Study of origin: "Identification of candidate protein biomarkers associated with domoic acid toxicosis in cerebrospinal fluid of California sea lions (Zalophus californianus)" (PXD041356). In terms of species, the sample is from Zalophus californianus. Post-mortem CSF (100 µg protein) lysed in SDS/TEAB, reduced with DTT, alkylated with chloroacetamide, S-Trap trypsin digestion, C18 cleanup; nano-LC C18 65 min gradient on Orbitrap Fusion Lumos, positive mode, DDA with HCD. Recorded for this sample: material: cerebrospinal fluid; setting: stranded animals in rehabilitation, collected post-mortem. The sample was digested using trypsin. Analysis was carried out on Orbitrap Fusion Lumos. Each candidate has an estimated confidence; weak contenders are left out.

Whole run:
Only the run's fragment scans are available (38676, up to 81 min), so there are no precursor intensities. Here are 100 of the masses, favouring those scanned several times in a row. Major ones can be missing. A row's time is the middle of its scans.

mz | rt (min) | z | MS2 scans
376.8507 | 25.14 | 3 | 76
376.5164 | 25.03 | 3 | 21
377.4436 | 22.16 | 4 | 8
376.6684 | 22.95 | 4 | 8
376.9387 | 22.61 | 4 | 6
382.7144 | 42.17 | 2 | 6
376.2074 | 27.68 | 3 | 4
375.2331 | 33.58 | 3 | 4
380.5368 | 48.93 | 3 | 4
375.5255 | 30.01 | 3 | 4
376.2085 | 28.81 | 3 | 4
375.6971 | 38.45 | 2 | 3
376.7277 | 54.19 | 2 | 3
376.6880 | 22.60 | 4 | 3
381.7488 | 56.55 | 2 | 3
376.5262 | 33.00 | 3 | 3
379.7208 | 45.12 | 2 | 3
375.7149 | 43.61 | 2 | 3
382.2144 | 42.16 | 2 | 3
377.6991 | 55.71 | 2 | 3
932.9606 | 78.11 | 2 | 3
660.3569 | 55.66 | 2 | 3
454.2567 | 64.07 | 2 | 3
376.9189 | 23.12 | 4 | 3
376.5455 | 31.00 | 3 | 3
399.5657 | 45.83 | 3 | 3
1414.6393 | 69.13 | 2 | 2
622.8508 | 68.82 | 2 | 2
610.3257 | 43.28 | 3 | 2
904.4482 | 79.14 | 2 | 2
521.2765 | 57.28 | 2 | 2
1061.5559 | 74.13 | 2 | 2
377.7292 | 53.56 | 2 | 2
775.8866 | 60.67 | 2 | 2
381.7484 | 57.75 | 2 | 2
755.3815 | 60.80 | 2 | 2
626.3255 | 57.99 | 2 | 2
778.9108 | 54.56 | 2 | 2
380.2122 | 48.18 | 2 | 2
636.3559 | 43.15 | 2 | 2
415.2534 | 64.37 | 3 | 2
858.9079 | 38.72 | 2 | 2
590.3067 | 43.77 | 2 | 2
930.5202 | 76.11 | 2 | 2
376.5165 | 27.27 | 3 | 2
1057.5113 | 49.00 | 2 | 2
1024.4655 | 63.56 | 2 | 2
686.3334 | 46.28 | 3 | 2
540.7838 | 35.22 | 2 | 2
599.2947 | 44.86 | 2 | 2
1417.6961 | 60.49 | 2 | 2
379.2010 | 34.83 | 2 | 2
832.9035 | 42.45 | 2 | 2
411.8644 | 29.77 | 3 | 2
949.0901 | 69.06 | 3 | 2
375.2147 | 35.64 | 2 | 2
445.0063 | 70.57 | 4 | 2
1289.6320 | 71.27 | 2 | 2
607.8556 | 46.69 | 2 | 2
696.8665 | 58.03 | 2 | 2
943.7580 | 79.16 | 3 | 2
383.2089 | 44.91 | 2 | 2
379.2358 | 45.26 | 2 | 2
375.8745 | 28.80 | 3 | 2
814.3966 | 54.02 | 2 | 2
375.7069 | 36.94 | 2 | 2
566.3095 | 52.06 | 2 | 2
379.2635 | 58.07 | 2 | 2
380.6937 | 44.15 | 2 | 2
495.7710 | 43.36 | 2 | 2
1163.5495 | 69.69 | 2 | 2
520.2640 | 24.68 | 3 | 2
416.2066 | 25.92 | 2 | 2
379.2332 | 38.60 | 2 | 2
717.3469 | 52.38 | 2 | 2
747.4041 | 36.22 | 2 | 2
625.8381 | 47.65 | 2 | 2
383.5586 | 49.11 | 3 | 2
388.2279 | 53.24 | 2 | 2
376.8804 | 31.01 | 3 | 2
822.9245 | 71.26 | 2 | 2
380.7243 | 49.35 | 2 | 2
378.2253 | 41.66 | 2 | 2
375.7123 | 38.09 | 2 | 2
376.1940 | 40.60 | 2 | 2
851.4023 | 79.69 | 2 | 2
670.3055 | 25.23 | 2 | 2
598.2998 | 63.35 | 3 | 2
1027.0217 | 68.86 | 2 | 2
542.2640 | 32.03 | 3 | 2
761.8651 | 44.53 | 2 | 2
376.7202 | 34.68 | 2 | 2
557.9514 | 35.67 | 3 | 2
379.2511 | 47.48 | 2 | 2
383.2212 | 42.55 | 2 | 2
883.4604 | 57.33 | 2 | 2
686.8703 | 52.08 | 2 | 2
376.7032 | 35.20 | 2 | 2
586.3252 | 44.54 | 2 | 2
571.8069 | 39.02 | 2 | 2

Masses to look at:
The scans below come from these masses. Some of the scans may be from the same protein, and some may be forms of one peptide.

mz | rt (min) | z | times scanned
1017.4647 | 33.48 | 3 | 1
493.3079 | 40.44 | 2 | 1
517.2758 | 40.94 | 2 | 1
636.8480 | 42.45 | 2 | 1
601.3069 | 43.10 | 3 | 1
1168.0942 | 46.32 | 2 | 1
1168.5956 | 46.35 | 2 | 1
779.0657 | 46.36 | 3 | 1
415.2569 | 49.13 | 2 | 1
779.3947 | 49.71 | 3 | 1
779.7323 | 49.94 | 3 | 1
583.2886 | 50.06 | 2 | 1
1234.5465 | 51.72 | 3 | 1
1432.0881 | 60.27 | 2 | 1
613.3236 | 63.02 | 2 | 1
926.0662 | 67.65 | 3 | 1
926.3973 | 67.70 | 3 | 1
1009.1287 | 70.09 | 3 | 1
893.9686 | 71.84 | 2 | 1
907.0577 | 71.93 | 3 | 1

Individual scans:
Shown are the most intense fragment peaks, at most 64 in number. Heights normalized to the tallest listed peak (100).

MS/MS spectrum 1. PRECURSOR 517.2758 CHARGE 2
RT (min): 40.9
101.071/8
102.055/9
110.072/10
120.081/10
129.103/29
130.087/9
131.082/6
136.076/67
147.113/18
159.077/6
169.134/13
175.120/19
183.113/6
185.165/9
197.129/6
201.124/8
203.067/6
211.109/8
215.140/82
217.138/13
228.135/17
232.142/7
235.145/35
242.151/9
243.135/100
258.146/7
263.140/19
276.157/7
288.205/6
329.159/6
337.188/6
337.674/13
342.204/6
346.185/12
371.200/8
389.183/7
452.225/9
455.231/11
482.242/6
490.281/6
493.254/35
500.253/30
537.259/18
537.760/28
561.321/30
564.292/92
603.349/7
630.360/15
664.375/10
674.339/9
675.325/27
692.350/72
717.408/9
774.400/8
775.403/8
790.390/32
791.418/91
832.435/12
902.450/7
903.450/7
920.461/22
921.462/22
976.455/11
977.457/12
Candidates, best first:
* LEVQAFNGR | 0.99
Source protein: Neural cell adhesion molecule L1 (L1CAM, A0A6J2EEB5)
Fragment matches: y1 (175.120); y2 (232.142); y3 (346.185); y4 (493.254); y5 (564.292); y6 (692.350); y7 (791.418); y8 (920.461); b2 (243.135); b3 (342.204); y3-NH3 (329.159); y6-NH3 (675.325); y7-NH3 (774.400); y8-H2O (902.450); y8-NH3^2+ (452.225); a2 (215.140); internal VQ (228.135); imm. Q (101.071); imm. E (102.055); imm. F (120.081); y8-H2O iso1 (903.450); y8 iso1 (921.462)

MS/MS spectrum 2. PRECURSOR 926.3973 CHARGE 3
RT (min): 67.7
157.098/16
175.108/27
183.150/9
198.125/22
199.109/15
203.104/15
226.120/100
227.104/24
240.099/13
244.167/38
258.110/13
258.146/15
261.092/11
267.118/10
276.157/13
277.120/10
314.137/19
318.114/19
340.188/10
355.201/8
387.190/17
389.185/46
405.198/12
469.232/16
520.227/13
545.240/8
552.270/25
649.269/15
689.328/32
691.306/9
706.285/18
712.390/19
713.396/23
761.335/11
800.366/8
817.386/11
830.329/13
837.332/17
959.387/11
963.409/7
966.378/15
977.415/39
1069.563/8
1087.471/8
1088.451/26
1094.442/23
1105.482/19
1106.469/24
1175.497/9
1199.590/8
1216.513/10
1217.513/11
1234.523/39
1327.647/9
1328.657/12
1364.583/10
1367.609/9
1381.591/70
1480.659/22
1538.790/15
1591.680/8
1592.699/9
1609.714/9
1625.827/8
Candidates, best first:
* TTPQYMEGMEQVFEQC[Carbamidomethyl]QHFEEK isolated at M+1 | 0.95
Source protein: Protein kinase C and casein kinase substrate in neurons protein 1 (PACSIN1, A0A6J2DR83)
Fragment matches: y2 (276.157); y3 (405.198); y4 (552.270); y5 (689.328); y6 (817.386); y7 (977.415); y8 (1105.482); y9 (1234.523); y10 (1381.591); y10^2+ (691.306); y11 (1480.659); y15^2+ (963.409); b2 (203.104); y2-H2O (258.146); y3-H2O (387.190); y6-NH3 (800.366); y8-H2O (1087.471); y8-NH3 (1088.451); y9-H2O (1216.513); y12-NH3 (1591.680); a2 (175.108); internal PQ-CO (198.125); internal TP (199.109); internal PQ (226.120); internal EQ-H2O (240.099); internal EQ (258.110); internal ME (261.092); internal FE (277.120); internal MEG (318.114); internal PQY (389.185); internal PQYM (520.227); internal PQYME (649.269); y9-H2O iso1 (1217.513)

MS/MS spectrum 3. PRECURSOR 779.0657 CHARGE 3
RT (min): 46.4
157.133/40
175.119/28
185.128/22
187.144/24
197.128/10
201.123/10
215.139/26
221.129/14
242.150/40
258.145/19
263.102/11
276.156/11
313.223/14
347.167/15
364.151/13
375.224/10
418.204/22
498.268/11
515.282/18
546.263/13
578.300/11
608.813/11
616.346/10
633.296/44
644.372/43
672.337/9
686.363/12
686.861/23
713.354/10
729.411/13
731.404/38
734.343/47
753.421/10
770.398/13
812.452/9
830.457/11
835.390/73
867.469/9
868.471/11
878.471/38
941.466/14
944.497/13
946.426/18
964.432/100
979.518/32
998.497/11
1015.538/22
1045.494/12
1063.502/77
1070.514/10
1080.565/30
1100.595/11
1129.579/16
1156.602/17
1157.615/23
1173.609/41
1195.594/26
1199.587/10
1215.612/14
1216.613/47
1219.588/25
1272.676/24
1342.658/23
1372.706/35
Candidates, best first:
* KTEGVTLTNATGVVETTSQAGDR | 0.99
Source protein: Protein kinase C and casein kinase substrate in neurons protein 1 (PACSIN1, A0A6J2DR83)
Fragment matches: y1 (175.119); y3 (347.167); y4 (418.204); y5 (546.263); y6 (633.296); y7 (734.343); y8 (835.390); y9 (964.432); y10 (1063.502); y12 (1219.588); b5 (515.282); b5^2+ (258.145); b7 (729.411); b8 (830.457); b9 (944.497); b10 (1015.538); b12 (1173.609); b13 (1272.676); y9-H2O (946.426); y10-H2O (1045.494); b8-H2O (812.452); b12-H2O^2+ (578.300); internal TL-CO (187.144); internal TL-H2O (197.128); internal VT (201.123); internal TL (215.139)

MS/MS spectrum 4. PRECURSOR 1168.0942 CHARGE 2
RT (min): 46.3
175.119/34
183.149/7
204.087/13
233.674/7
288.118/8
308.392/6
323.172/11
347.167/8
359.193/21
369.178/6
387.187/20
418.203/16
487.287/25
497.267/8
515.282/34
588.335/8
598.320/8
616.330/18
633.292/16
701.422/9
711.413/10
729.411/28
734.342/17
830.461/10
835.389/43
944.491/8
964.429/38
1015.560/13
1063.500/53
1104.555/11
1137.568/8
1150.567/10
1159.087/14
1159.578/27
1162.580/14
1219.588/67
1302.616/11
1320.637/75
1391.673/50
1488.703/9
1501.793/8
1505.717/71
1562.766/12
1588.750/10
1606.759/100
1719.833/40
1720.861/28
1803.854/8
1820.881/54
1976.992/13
The same neutral mass as scan 3, at another charge and at about the same time. The peaks in common include that scan's y3, y4, y6, y7, y8, y9, y10 and y12.
Candidates, best first:
* KTEGVTLTNATGVVETTSQAGDR | 0.99
Source protein: Protein kinase C and casein kinase substrate in neurons protein 1 (PACSIN1, A0A6J2DR83)
Fragment matches: y1 (175.119); y3 (347.167); y4 (418.203); y6 (633.292); y7 (734.342); y8 (835.389); y9 (964.429); y10 (1063.500); y11 (1162.580); y12 (1219.588); y13 (1320.637); y14 (1391.673); y15 (1505.717); y16 (1606.759); y17 (1719.833); y18 (1820.881); y20 (1976.992); b3 (359.193); b5 (515.282); b6 (616.330); b7 (729.411); b8 (830.461); y13-H2O (1302.616); y15-NH3 (1488.703); y16-H2O (1588.750); y18-NH3 (1803.854); b5-H2O (497.267); b6-H2O (598.320); a5 (487.287); a6 (588.335); a7 (701.422); precursor-H2O^2+ (1159.087); precursor-NH3^2+ (1159.578); internal TEG (288.118); internal TEGV (387.187)

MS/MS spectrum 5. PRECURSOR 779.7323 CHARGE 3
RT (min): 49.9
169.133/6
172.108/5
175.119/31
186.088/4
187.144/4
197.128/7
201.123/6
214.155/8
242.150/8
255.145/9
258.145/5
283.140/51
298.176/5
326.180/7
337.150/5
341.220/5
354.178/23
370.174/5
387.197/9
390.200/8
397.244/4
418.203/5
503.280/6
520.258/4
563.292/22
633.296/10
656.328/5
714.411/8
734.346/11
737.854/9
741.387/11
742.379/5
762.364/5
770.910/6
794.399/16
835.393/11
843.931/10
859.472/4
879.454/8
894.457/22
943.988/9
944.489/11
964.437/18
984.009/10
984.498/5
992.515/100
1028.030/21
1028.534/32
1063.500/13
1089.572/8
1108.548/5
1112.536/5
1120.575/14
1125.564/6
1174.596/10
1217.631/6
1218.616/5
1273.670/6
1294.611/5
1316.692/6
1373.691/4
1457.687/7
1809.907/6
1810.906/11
Candidates, best first:
* KTEGVTLTN[Deamidated]ATGVVETTSQAGDR isolated at M+1 | 0.60
* KTEGVTLTNATGVVETTSQAGDR isolated at M+2 | 0.30
Source protein: Protein kinase C and casein kinase substrate in neurons protein 1 (PACSIN1, A0A6J2DR83)
Fragment matches (best match): y1 (175.119); y4 (418.203); y6 (633.296); y7 (734.346); y8 (835.393); y9 (964.437); y10 (1063.500); b5^2+ (258.145); b12 (1174.596); b13 (1273.670); b15-H2O^2+ (742.379); b17-NH3^2+ (843.931)

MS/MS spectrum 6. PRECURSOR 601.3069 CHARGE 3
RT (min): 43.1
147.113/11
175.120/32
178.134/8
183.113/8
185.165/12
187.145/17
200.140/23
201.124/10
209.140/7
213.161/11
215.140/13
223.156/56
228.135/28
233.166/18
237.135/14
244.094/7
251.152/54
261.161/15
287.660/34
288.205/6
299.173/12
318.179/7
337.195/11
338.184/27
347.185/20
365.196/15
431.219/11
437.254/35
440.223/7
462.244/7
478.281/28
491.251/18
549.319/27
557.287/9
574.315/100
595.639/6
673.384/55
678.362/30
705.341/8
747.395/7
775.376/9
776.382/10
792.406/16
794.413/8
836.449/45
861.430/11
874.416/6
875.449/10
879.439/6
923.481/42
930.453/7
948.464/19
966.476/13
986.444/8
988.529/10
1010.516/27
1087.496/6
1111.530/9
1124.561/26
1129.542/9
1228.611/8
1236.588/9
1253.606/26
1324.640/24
Candidates, best first:
* HLNLAENSSYVHVYR | 0.99
Source protein: Protein kinase C and casein kinase substrate in neurons protein 1 (PACSIN1, A0A6J2DR83)
Fragment matches: y1 (175.120); y2 (338.184); y3 (437.254); y4 (574.315); y4^2+ (287.660); y5 (673.384); y5^2+ (337.195); y6 (836.449); y7 (923.481); y7^2+ (462.244); y8 (1010.516); y9 (1124.561); y10 (1253.606); y11 (1324.640); y13^2+ (776.382); b2 (251.152); b3 (365.196); b4 (478.281); b5 (549.319); b6 (678.362); b7 (792.406); b8 (879.439); b8^2+ (440.223); b9 (966.476); b10 (1129.542); b11 (1228.611); y4-NH3 (557.287); b3-H2O (347.185); b7-NH3 (775.376); b8-H2O (861.430); b8-H2O^2+ (431.219); b9-H2O (948.464); b10-H2O (1111.530); a2 (223.156); precursor-NH3^3+ (595.639); internal LN-CO (200.140); internal VH-CO (209.140); internal LN (228.135); internal VH (237.135); internal EN (244.094); internal NLA (299.173)

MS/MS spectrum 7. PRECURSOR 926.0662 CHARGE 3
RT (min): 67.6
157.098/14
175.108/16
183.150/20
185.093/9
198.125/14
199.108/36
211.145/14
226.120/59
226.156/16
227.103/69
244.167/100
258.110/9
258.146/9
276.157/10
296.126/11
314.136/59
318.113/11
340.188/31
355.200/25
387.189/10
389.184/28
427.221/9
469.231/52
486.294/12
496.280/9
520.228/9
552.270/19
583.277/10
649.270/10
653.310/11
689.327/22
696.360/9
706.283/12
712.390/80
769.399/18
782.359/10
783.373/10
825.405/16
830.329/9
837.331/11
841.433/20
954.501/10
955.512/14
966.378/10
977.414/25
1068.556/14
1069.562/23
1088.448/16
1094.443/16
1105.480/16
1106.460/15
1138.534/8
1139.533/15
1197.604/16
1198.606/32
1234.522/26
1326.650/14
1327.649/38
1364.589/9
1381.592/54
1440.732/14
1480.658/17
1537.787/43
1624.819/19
Candidates, best first:
* TTPQYMEGMEQVFEQC[Carbamidomethyl]QHFEEK | 0.90
Source protein: Protein kinase C and casein kinase substrate in neurons protein 1 (PACSIN1, A0A6J2DR83)
Fragment matches: y2 (276.157); y4 (552.270); y5 (689.327); y7 (977.414); y8 (1105.480); y9 (1234.522); y10 (1381.592); y11 (1480.658); y2-H2O (258.146); y3-H2O (387.189); y8-NH3 (1088.448); b2-H2O (185.093); a2 (175.108)

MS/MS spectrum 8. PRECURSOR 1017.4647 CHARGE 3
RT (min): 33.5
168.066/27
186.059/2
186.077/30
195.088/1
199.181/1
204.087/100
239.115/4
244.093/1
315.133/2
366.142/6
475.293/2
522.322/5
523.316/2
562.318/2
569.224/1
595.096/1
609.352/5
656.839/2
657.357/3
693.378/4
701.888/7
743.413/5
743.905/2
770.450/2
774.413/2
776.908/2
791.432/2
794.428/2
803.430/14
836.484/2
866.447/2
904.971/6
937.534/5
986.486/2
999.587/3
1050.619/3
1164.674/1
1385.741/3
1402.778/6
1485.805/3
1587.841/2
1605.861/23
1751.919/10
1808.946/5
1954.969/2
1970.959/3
Candidates, best first:
* THNLTNLSPHLR, glycosylated (about 1648 Da of glycan, composition uncertain) | 0.90
Source protein: Neural cell adhesion molecule L1 (L1CAM, A0A6J2EEB5)
Fragment matches: y4 (522.322); y5 (609.352); y7 (836.484); y8 (937.534); y9 (1050.619); b2 (239.115); b7 (794.428); oxonium HexNAc-2H2O (168.066); oxonium HexNAc-H2O (186.077); oxonium HexNAc (204.087); oxonium HexHexNAc (366.142); Y0^2+ (701.888); Y1^2+ (803.430); Y2^2+ (904.971); Y0 (1402.778); Y1 (1605.861); Y1+Fuc (1751.919); Y2 (1808.946)

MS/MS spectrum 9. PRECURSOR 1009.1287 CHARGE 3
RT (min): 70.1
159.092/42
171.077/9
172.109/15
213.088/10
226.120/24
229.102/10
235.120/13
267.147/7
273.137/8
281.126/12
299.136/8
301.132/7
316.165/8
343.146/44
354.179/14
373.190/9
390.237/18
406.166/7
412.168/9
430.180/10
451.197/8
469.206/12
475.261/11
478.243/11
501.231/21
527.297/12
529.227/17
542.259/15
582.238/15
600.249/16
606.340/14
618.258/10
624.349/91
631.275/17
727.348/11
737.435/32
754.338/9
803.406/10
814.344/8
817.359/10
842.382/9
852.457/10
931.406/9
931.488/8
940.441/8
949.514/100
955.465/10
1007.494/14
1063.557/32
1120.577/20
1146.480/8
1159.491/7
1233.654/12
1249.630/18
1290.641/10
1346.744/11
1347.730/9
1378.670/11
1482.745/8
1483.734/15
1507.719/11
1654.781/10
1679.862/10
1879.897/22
Candidates, best first:
* STSGPGMPMNWPQFEEWNPDLPHTAAK | 0.99
Source protein: Protein kinase C and casein kinase substrate in neurons protein 1 (PACSIN1, A0A6J2DR83)
Fragment matches: y4 (390.237); y5 (527.297); y6 (624.349); y7 (737.435); y8 (852.457); y9 (949.514); y9^2+ (475.261); y10 (1063.557); y11 (1249.630); y12 (1378.670); y13 (1507.719); y14 (1654.781); y16 (1879.897); y16^2+ (940.441); b7 (618.258); b11 (1146.480); y6-H2O (606.340); y9-H2O (931.488); b2-H2O (171.077); b6-H2O (469.206); b7-H2O (600.249); internal PD (213.088); internal PQ (226.120); internal MP (229.102); internal PH (235.120); internal NW-CO (273.137); internal SGPG (299.136); internal NW (301.132); internal PMN (343.146); internal PQF (373.190); internal FEE (406.166); internal PHTAA (478.243); internal PMNW (529.227); internal PQFEE (631.275); internal PMNWPQ (754.338); internal PQFEEW (817.359); imm. W (159.092)

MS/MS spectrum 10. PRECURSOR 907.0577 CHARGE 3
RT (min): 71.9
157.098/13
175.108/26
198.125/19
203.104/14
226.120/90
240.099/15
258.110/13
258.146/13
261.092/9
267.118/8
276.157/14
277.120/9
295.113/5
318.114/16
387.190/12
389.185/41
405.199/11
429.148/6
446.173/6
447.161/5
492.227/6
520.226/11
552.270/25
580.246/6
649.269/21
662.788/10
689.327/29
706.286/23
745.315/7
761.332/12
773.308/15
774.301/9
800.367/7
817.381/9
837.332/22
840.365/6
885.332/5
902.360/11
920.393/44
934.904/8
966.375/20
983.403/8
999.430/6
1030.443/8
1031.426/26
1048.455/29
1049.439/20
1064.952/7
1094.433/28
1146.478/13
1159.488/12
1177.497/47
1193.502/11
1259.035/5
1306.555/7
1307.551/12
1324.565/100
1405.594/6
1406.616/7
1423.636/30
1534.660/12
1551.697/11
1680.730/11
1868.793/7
Compared with scan 7, the neutral mass is about 57.03 Da lighter. The peaks in common include that scan's y2, y4 and y5. Moved by the same mass: scan 7's y7 to 920.393, y8 to 1048.455, y9 to 1177.497, y10 to 1324.565, y11 to 1423.636.
Candidates, best first:
* TTPQYMEGMEQVFEQCQHFEEK | 0.99
Source protein: Protein kinase C and casein kinase substrate in neurons protein 1 (PACSIN1, A0A6J2DR83)
Fragment matches: y2 (276.157); y3 (405.199); y4 (552.270); y5 (689.327); y6 (817.381); y7 (920.393); y8 (1048.455); y9 (1177.497); y10 (1324.565); y10^2+ (662.788); y11 (1423.636); y12 (1551.697); y13 (1680.730); y15 (1868.793); y15^2+ (934.904); y16^2+ (999.430); y17^2+ (1064.952); y18^2+ (1146.478); y20^2+ (1259.035); b2 (203.104); y2-H2O (258.146); y3-H2O (387.190); y6-NH3 (800.367); y8-H2O (1030.443); y8-NH3 (1031.426); y9-H2O (1159.488); y9-H2O^2+ (580.246); y10-H2O (1306.555); y10-NH3 (1307.551); y11-NH3 (1406.616); y12-NH3 (1534.660); a2 (175.108); internal PQ-CO (198.125); internal PQ (226.120); internal EQ-H2O (240.099); internal EQ (258.110); internal ME (261.092); internal YM-CO (267.118); internal FE (277.120); internal YM (295.113); internal MEG (318.114); internal PQY (389.185); internal GMEQ (446.173); internal PQYM (520.226); internal PQYME (649.269); internal PQYMEG (706.286)

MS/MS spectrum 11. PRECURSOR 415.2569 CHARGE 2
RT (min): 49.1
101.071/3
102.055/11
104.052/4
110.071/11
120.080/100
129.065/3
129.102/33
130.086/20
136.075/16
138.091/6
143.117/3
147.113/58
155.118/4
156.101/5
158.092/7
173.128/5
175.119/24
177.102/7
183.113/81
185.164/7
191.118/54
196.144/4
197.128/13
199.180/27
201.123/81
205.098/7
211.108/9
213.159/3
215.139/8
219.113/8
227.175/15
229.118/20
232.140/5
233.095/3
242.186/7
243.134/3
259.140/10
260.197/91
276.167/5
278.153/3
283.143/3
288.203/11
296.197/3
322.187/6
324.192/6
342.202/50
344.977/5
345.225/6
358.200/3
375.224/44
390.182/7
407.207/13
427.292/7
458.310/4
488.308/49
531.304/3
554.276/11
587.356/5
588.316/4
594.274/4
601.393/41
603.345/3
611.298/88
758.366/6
Candidates, best first:
* EVLLDIK | 0.99
Source protein: Protein kinase C and casein kinase substrate in neurons protein 1 (PACSIN1, A0A6J2DR83)
Fragment matches: y1 (147.113); y2 (260.197); y3 (375.224); y4 (488.308); y5 (601.393); b2 (229.118); b3 (342.202); y1-H2O (129.102); y1-NH3 (130.086); y2-H2O (242.186); y3-NH3 (358.200); b2-H2O (211.108); b3-H2O (324.192); a1 (102.055); a2 (201.123); internal VL-CO (185.164); internal LL-CO (199.180); internal VL (213.159); internal LL (227.175)
Probably mixed in: AFGFMTR (2+, m/z 415.21): y1 (175.119); b2 (219.113); y2 (276.167); y3 (407.207); y4 (554.276); y5 (611.298); y6 (758.366)

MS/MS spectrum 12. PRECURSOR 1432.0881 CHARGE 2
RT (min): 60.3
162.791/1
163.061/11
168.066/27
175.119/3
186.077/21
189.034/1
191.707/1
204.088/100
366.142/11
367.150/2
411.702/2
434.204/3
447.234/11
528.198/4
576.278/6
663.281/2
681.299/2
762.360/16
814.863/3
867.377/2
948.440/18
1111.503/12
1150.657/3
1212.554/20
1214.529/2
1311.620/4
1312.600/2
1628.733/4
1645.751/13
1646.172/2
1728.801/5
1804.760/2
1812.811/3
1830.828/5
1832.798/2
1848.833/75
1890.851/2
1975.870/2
Candidates, best first:
* GYN[Glycan:HexNAc2Hex5]VTYWWEGSQR isolated at M+1 | 0.90
Source protein: Neural cell adhesion molecule L1 (L1CAM, A0A6J2EEB5)
Fragment matches: y1 (175.119); y4 (447.234); y5 (576.278); y6 (762.360); y7 (948.440); y8 (1111.503); y9 (1212.554); y10 (1311.620); b4 (434.204); b6-NH3 (681.299); b7-NH3 (867.377); oxonium HexNAc-2H2O (168.066); oxonium HexNAc-H2O (186.077); oxonium HexNAc (204.088); oxonium HexHexNAc (366.142); oxonium Hex2HexNAc (528.198); Y0 (1645.751); Y1 (1848.833)

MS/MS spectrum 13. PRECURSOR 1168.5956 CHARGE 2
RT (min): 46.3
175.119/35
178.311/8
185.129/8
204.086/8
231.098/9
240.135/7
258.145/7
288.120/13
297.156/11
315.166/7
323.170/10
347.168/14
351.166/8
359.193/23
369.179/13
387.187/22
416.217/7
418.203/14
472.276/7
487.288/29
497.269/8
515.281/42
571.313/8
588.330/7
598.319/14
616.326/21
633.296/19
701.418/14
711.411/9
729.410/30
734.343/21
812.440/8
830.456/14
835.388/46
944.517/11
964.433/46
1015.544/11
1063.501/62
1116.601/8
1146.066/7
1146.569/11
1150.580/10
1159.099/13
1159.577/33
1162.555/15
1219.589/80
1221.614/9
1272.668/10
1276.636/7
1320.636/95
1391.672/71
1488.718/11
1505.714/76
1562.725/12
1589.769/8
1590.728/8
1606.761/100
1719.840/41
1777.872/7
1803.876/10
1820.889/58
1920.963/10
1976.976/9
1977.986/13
Candidates, best first:
* KTEGVTLTNATGVVETTSQAGDR isolated at M+1 | 0.99
Source protein: Protein kinase C and casein kinase substrate in neurons protein 1 (PACSIN1, A0A6J2DR83)
Fragment matches: y1 (175.119); y3 (347.168); y4 (418.203); y6 (633.296); y7 (734.343); y8 (835.388); y9 (964.433); y10 (1063.501); y11 (1162.555); y12 (1219.589); y13 (1320.636); y14 (1391.672); y15 (1505.714); y16 (1606.761); y17 (1719.840); y18 (1820.889); y20 (1976.976); b3 (359.193); b4 (416.217); b5 (515.281); b6 (616.326); b7 (729.410); b8 (830.456); b9 (944.517); b10 (1015.544); b11 (1116.601); b13 (1272.668); y18-NH3 (1803.876); b5-H2O (497.269); b6-H2O (598.319); b7-H2O (711.411); b8-H2O (812.440); a5 (487.288); a6 (588.330); a7 (701.418); precursor-H2O^2+ (1159.099); precursor-NH3^2+ (1159.577); internal TE (231.098); internal GVT-H2O (240.135); internal GVT (258.145); internal TEG (288.120); internal TEGV (387.187); y20 iso1 (1977.986)

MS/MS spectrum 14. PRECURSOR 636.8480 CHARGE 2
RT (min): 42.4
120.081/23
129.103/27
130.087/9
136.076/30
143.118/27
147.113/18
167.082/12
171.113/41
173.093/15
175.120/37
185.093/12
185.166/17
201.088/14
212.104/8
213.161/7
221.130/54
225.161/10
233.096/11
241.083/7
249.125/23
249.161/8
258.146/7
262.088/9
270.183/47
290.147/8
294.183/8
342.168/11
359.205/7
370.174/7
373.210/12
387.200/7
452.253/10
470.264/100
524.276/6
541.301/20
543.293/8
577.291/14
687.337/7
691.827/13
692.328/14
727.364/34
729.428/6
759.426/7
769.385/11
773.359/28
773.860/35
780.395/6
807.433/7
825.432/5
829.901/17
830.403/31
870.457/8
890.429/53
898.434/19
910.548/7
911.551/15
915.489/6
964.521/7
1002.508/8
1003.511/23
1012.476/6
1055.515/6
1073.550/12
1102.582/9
Candidates, best first:
* AVVIYGEAPPEK | 0.99
Source protein: Long-chain-fatty-acid--CoA ligase ACSBG1 (ACSBG1, A0A6J2B075)
Fragment matches: y1 (147.113); y3 (373.210); y4 (470.264); y5 (541.301); y7 (727.364); y8 (890.429); y9 (1003.511); y10 (1102.582); b2 (171.113); b3 (270.183); y1-H2O (129.103); y1-NH3 (130.087); y2-H2O (258.146); y4-H2O (452.253); y5-NH3 (524.276); a2 (143.118); internal EA-CO (173.093); internal VI-CO (185.166); internal EA (201.088); internal VI (213.161); imm. Y (136.076)

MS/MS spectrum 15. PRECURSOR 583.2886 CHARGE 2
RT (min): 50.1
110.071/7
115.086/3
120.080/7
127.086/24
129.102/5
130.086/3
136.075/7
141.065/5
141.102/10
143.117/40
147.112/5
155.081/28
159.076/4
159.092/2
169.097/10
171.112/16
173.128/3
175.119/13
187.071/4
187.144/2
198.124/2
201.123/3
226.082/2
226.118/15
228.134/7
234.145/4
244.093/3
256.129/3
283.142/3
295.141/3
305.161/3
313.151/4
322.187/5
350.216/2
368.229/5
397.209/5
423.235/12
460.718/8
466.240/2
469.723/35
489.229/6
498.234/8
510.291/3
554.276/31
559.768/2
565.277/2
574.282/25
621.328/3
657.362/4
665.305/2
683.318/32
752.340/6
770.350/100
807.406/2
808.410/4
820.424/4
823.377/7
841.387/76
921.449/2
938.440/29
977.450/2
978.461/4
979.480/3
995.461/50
Candidates, best first:
* GLGPASEMTFR | 0.99
Source protein: Neural cell adhesion molecule L1 (L1CAM, A0A6J2EEB5)
Fragment matches: y1 (175.119); y2 (322.187); y3 (423.235); y4 (554.276); y5 (683.318); y6 (770.350); y7 (841.387); y8 (938.440); y8^2+ (469.723); y9 (995.461); y9^2+ (498.234); b2 (171.112); b3 (228.134); y2-NH3 (305.161); y5-H2O (665.305); y6-H2O (752.340); y7-H2O (823.377); y8-H2O^2+ (460.718); y9-H2O (977.450); y9-H2O^2+ (489.229); a2 (143.117); precursor-H2O^2+ (574.282); internal GP-CO (127.086); internal AS-H2O (141.065); internal PA-CO (141.102); internal GP (155.081); internal AS (159.076); internal PA (169.097); internal GPA (226.118); internal PAS (256.129); internal GPAS (313.151); imm. F (120.080)

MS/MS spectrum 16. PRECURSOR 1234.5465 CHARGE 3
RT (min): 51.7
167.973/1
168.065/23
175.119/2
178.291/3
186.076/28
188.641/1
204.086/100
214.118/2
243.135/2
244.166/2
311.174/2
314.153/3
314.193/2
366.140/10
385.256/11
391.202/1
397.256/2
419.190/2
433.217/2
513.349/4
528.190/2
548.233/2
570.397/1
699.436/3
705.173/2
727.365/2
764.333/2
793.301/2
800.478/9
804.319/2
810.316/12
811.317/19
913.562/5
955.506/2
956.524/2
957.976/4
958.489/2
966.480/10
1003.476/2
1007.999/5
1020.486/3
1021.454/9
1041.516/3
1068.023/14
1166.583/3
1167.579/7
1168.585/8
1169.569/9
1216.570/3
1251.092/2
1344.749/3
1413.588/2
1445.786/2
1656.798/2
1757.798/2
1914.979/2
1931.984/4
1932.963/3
Candidates, best first:
* GEGNETSNMVITWKPLR carrying about 1769 Da of N-glycan of unsettled composition, taking the precursor as the M+1 isotope peak | 0.90
Source protein: Neural cell adhesion molecule L1 (L1CAM, A0A6J2EEB5)
Fragment matches: y1 (175.119); y3 (385.256); y4 (513.349); y5 (699.436); y6 (800.478); y7 (913.562); y11 (1344.749); y12 (1445.786); oxonium HexNAc-2H2O (168.065); oxonium HexNAc-H2O (186.076); oxonium HexNAc (204.086); oxonium HexHexNAc (366.140); oxonium Hex2HexNAc (528.190); Y0^2+ (966.480); Y1^2+ (1068.023); Y2^2+ (1169.569); Y0 (1931.984)

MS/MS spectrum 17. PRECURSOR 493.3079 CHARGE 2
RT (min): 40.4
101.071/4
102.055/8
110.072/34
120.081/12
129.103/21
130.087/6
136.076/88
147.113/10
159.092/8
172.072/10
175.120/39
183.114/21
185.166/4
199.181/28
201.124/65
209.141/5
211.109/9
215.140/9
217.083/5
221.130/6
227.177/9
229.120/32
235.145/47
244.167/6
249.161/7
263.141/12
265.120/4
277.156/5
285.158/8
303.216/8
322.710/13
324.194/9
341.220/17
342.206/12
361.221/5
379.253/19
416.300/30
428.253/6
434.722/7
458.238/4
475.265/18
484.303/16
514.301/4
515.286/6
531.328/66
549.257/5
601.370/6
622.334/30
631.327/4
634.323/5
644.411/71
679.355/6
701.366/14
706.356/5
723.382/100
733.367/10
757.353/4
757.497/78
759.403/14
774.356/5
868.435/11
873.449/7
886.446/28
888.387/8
Against scan 11, this peptide measures about 156.10 Da heavier. Recurring here: scan 11's b2 and b3. Shifted by that mass: scan 11's y1 to 303.216 (y2 here), y2 to 416.300 (y3 here), y3 to 531.328 (y4 here), y4 to 644.411 (y5 here), y5 to 757.497 (y6 here).
Candidates, best first:
* EVLLDIKR | 0.99
Source protein: Protein kinase C and casein kinase substrate in neurons protein 1 (PACSIN1, A0A6J2DR83)
Fragment matches: y1 (175.120); y2 (303.216); y3 (416.300); y4 (531.328); y5 (644.411); y5^2+ (322.710); y6 (757.497); y6^2+ (379.253); b2 (229.120); b3 (342.206); y4-NH3 (514.301); b2-H2O (211.109); b3-H2O (324.194); a1 (102.055); a2 (201.124); precursor-H2O^2+ (484.303); internal LL-CO (199.181); internal LL (227.177)
Probably mixed in: NGLWSSPPK (2+, m/z 493.26): y1 (147.113); b2 (172.072); y2 (244.167); b3 (285.158); y3 (341.220); y4 (428.253); y5 (515.286); y6 (701.366)

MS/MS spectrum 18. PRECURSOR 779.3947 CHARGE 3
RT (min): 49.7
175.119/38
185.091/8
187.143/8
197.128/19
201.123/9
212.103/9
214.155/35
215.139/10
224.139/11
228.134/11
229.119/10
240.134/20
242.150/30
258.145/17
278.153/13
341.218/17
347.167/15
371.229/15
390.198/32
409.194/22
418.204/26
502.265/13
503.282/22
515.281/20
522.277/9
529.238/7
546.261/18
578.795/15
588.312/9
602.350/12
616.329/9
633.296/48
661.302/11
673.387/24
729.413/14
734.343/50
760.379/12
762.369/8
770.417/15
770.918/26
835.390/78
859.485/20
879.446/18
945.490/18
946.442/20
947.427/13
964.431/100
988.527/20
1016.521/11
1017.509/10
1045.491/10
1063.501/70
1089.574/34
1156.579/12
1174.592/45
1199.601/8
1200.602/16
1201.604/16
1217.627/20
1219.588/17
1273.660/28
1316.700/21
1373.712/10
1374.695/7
Against scan 3, the neutral mass is about 0.99 Da heavier. Shared peaks include that scan's y4, y5, y6, y7, y8, y9, y10 and y12. Shifted by that mass: that scan's b9 to 945.490, b10 to 1016.521, b12 to 1174.592, b13 to 1273.660.
Candidates, best first:
* KTEGVTLTN[Deamidated]ATGVVETTSQAGDR | 0.98
Source protein: Protein kinase C and casein kinase substrate in neurons protein 1 (PACSIN1, A0A6J2DR83)
Fragment matches: y1 (175.119); y3 (347.167); y4 (418.204); y5 (546.261); y6 (633.296); y7 (734.343); y8 (835.390); y9 (964.431); y10 (1063.501); y12 (1219.588); b5 (515.281); b5^2+ (258.145); b6 (616.329); b7 (729.413); b9 (945.490); b10 (1016.521); b12 (1174.592); b13 (1273.660); y5-NH3 (529.238); y8-H2O^2+ (409.194); y10-H2O (1045.491); b12-H2O (1156.579); b12-H2O^2+ (578.795); a10 (988.527); internal TL-CO (187.143); internal TL-H2O (197.128); internal VT (201.123); internal TL (215.139); internal VE (229.119); internal GVTL (371.229)

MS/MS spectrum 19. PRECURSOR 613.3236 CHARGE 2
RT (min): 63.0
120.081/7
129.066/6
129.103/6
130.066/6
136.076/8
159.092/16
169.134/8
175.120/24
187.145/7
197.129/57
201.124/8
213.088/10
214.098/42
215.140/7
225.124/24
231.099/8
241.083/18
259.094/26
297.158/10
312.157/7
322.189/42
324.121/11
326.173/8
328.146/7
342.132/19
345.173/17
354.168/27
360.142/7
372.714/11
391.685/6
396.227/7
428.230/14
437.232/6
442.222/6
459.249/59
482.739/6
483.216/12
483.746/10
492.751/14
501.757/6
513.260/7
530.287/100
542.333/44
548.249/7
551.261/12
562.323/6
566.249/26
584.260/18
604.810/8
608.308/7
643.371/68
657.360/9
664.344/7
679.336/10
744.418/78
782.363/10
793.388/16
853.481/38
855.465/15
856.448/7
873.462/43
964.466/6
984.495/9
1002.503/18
Candidates, best first:
* WWPVDPAQVK | 0.90
Source protein: Neural cell adhesion molecule L1 (L1CAM, A0A6J2EEB5)
Fragment matches: y5 (542.333); y6 (657.360); y8 (853.481); y1-H2O (129.103); a2 (345.173); a3 (442.222); precursor-NH3^2+ (604.810); imm. W (159.092)

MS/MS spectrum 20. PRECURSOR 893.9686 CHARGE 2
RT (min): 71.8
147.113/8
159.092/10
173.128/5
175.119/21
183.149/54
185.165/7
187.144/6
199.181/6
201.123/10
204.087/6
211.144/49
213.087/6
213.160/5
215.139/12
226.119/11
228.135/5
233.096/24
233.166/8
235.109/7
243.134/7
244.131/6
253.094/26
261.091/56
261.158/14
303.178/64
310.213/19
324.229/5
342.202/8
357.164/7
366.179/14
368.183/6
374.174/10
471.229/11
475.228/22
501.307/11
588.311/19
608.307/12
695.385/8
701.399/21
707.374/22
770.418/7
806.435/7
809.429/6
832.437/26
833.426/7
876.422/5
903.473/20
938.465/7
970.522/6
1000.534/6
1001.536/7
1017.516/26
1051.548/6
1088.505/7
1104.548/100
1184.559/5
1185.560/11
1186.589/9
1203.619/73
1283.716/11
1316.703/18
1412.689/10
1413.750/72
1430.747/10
Candidates, best first:
* MELPIVSNAMLIGDQR | 0.99
Source protein: Long-chain-fatty-acid--CoA ligase ACSBG1 (ACSBG1, A0A6J2B075)
Fragment matches: y1 (175.119); y2 (303.178); y4 (475.228); y5 (588.311); y6 (701.399); y7 (832.437); y8 (903.473); y9 (1017.516); y10 (1104.548); y11 (1203.619); y12 (1316.703); y13 (1413.750); y13^2+ (707.374); b2 (261.091); b3 (374.174); b4 (471.229); b7 (770.418); y11-NH3 (1186.589); b9-NH3 (938.465); a2 (233.096); internal LP-CO (183.149); internal IV-CO (185.165); internal LP (211.144); internal IV (213.160); internal EL-CO (215.139); internal EL (243.134); internal PIV (310.213); internal LPI (324.229)

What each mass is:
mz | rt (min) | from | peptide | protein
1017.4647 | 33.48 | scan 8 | THNLTNLSPHLR carrying about 1648 Da of N-glycan of unsettled composition | L1CAM
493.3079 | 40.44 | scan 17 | EVLLDIKR | PACSIN1
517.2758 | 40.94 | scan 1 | LEVQAFNGR | L1CAM
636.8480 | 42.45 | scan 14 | AVVIYGEAPPEK | ACSBG1
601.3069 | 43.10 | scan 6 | HLNLAENSSYVHVYR | PACSIN1
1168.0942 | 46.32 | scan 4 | KTEGVTLTNATGVVETTSQAGDR | PACSIN1
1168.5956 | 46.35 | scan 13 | KTEGVTLTNATGVVETTSQAGDR isolated at M+1 | PACSIN1
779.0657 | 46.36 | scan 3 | KTEGVTLTNATGVVETTSQAGDR | PACSIN1
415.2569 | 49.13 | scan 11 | EVLLDIK | PACSIN1
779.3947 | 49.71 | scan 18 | KTEGVTLTN[Deamidated]ATGVVETTSQAGDR | PACSIN1
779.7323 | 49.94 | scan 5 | KTEGVTLTN[Deamidated]ATGVVETTSQAGDR isolated at M+1 (uncertain) | PACSIN1
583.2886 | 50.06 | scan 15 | GLGPASEMTFR | L1CAM
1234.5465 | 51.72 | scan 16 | GEGNETSNMVITWKPLR with an N-glycan of about 1769 Da, composition not settled, taking the precursor as the M+1 isotope peak | L1CAM
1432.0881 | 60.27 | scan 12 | GYN[Glycan:HexNAc2Hex5]VTYWWEGSQR isolated at M+1 | L1CAM
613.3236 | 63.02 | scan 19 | WWPVDPAQVK | L1CAM
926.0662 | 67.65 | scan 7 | TTPQYMEGMEQVFEQC[Carbamidomethyl]QHFEEK | PACSIN1
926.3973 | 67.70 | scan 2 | TTPQYMEGMEQVFEQC[Carbamidomethyl]QHFEEK isolated at M+1 | PACSIN1
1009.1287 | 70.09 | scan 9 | STSGPGMPMNWPQFEEWNPDLPHTAAK | PACSIN1
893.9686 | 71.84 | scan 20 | MELPIVSNAMLIGDQR | ACSBG1
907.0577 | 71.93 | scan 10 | TTPQYMEGMEQVFEQCQHFEEK | PACSIN1

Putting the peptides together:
- Scans 1, 8, 12, 15, 16 and 19: 6 peptides of Neural cell adhesion molecule L1 (L1CAM, A0A6J2EEB5). These scans cover residues 723-739, 833-842, 847-859, 893-912 and 977-988 of its 1256 residues.
- Scans 2, 3, 4, 5, 6, 7, 9, 10, 11, 13, 17 and 18: 6 peptides of Protein kinase C and casein kinase substrate in neurons protein 1 (PACSIN1, A0A6J2DR83). These scans cover residues 219-240, 247-269, 289-315 and 322-344 of its 444 residues.
- Scans 14 and 20: 2 peptides of Long-chain-fatty-acid--CoA ligase ACSBG1 (ACSBG1, A0A6J2B075). These scans cover residues 238-249 and 596-611 of its 731 residues.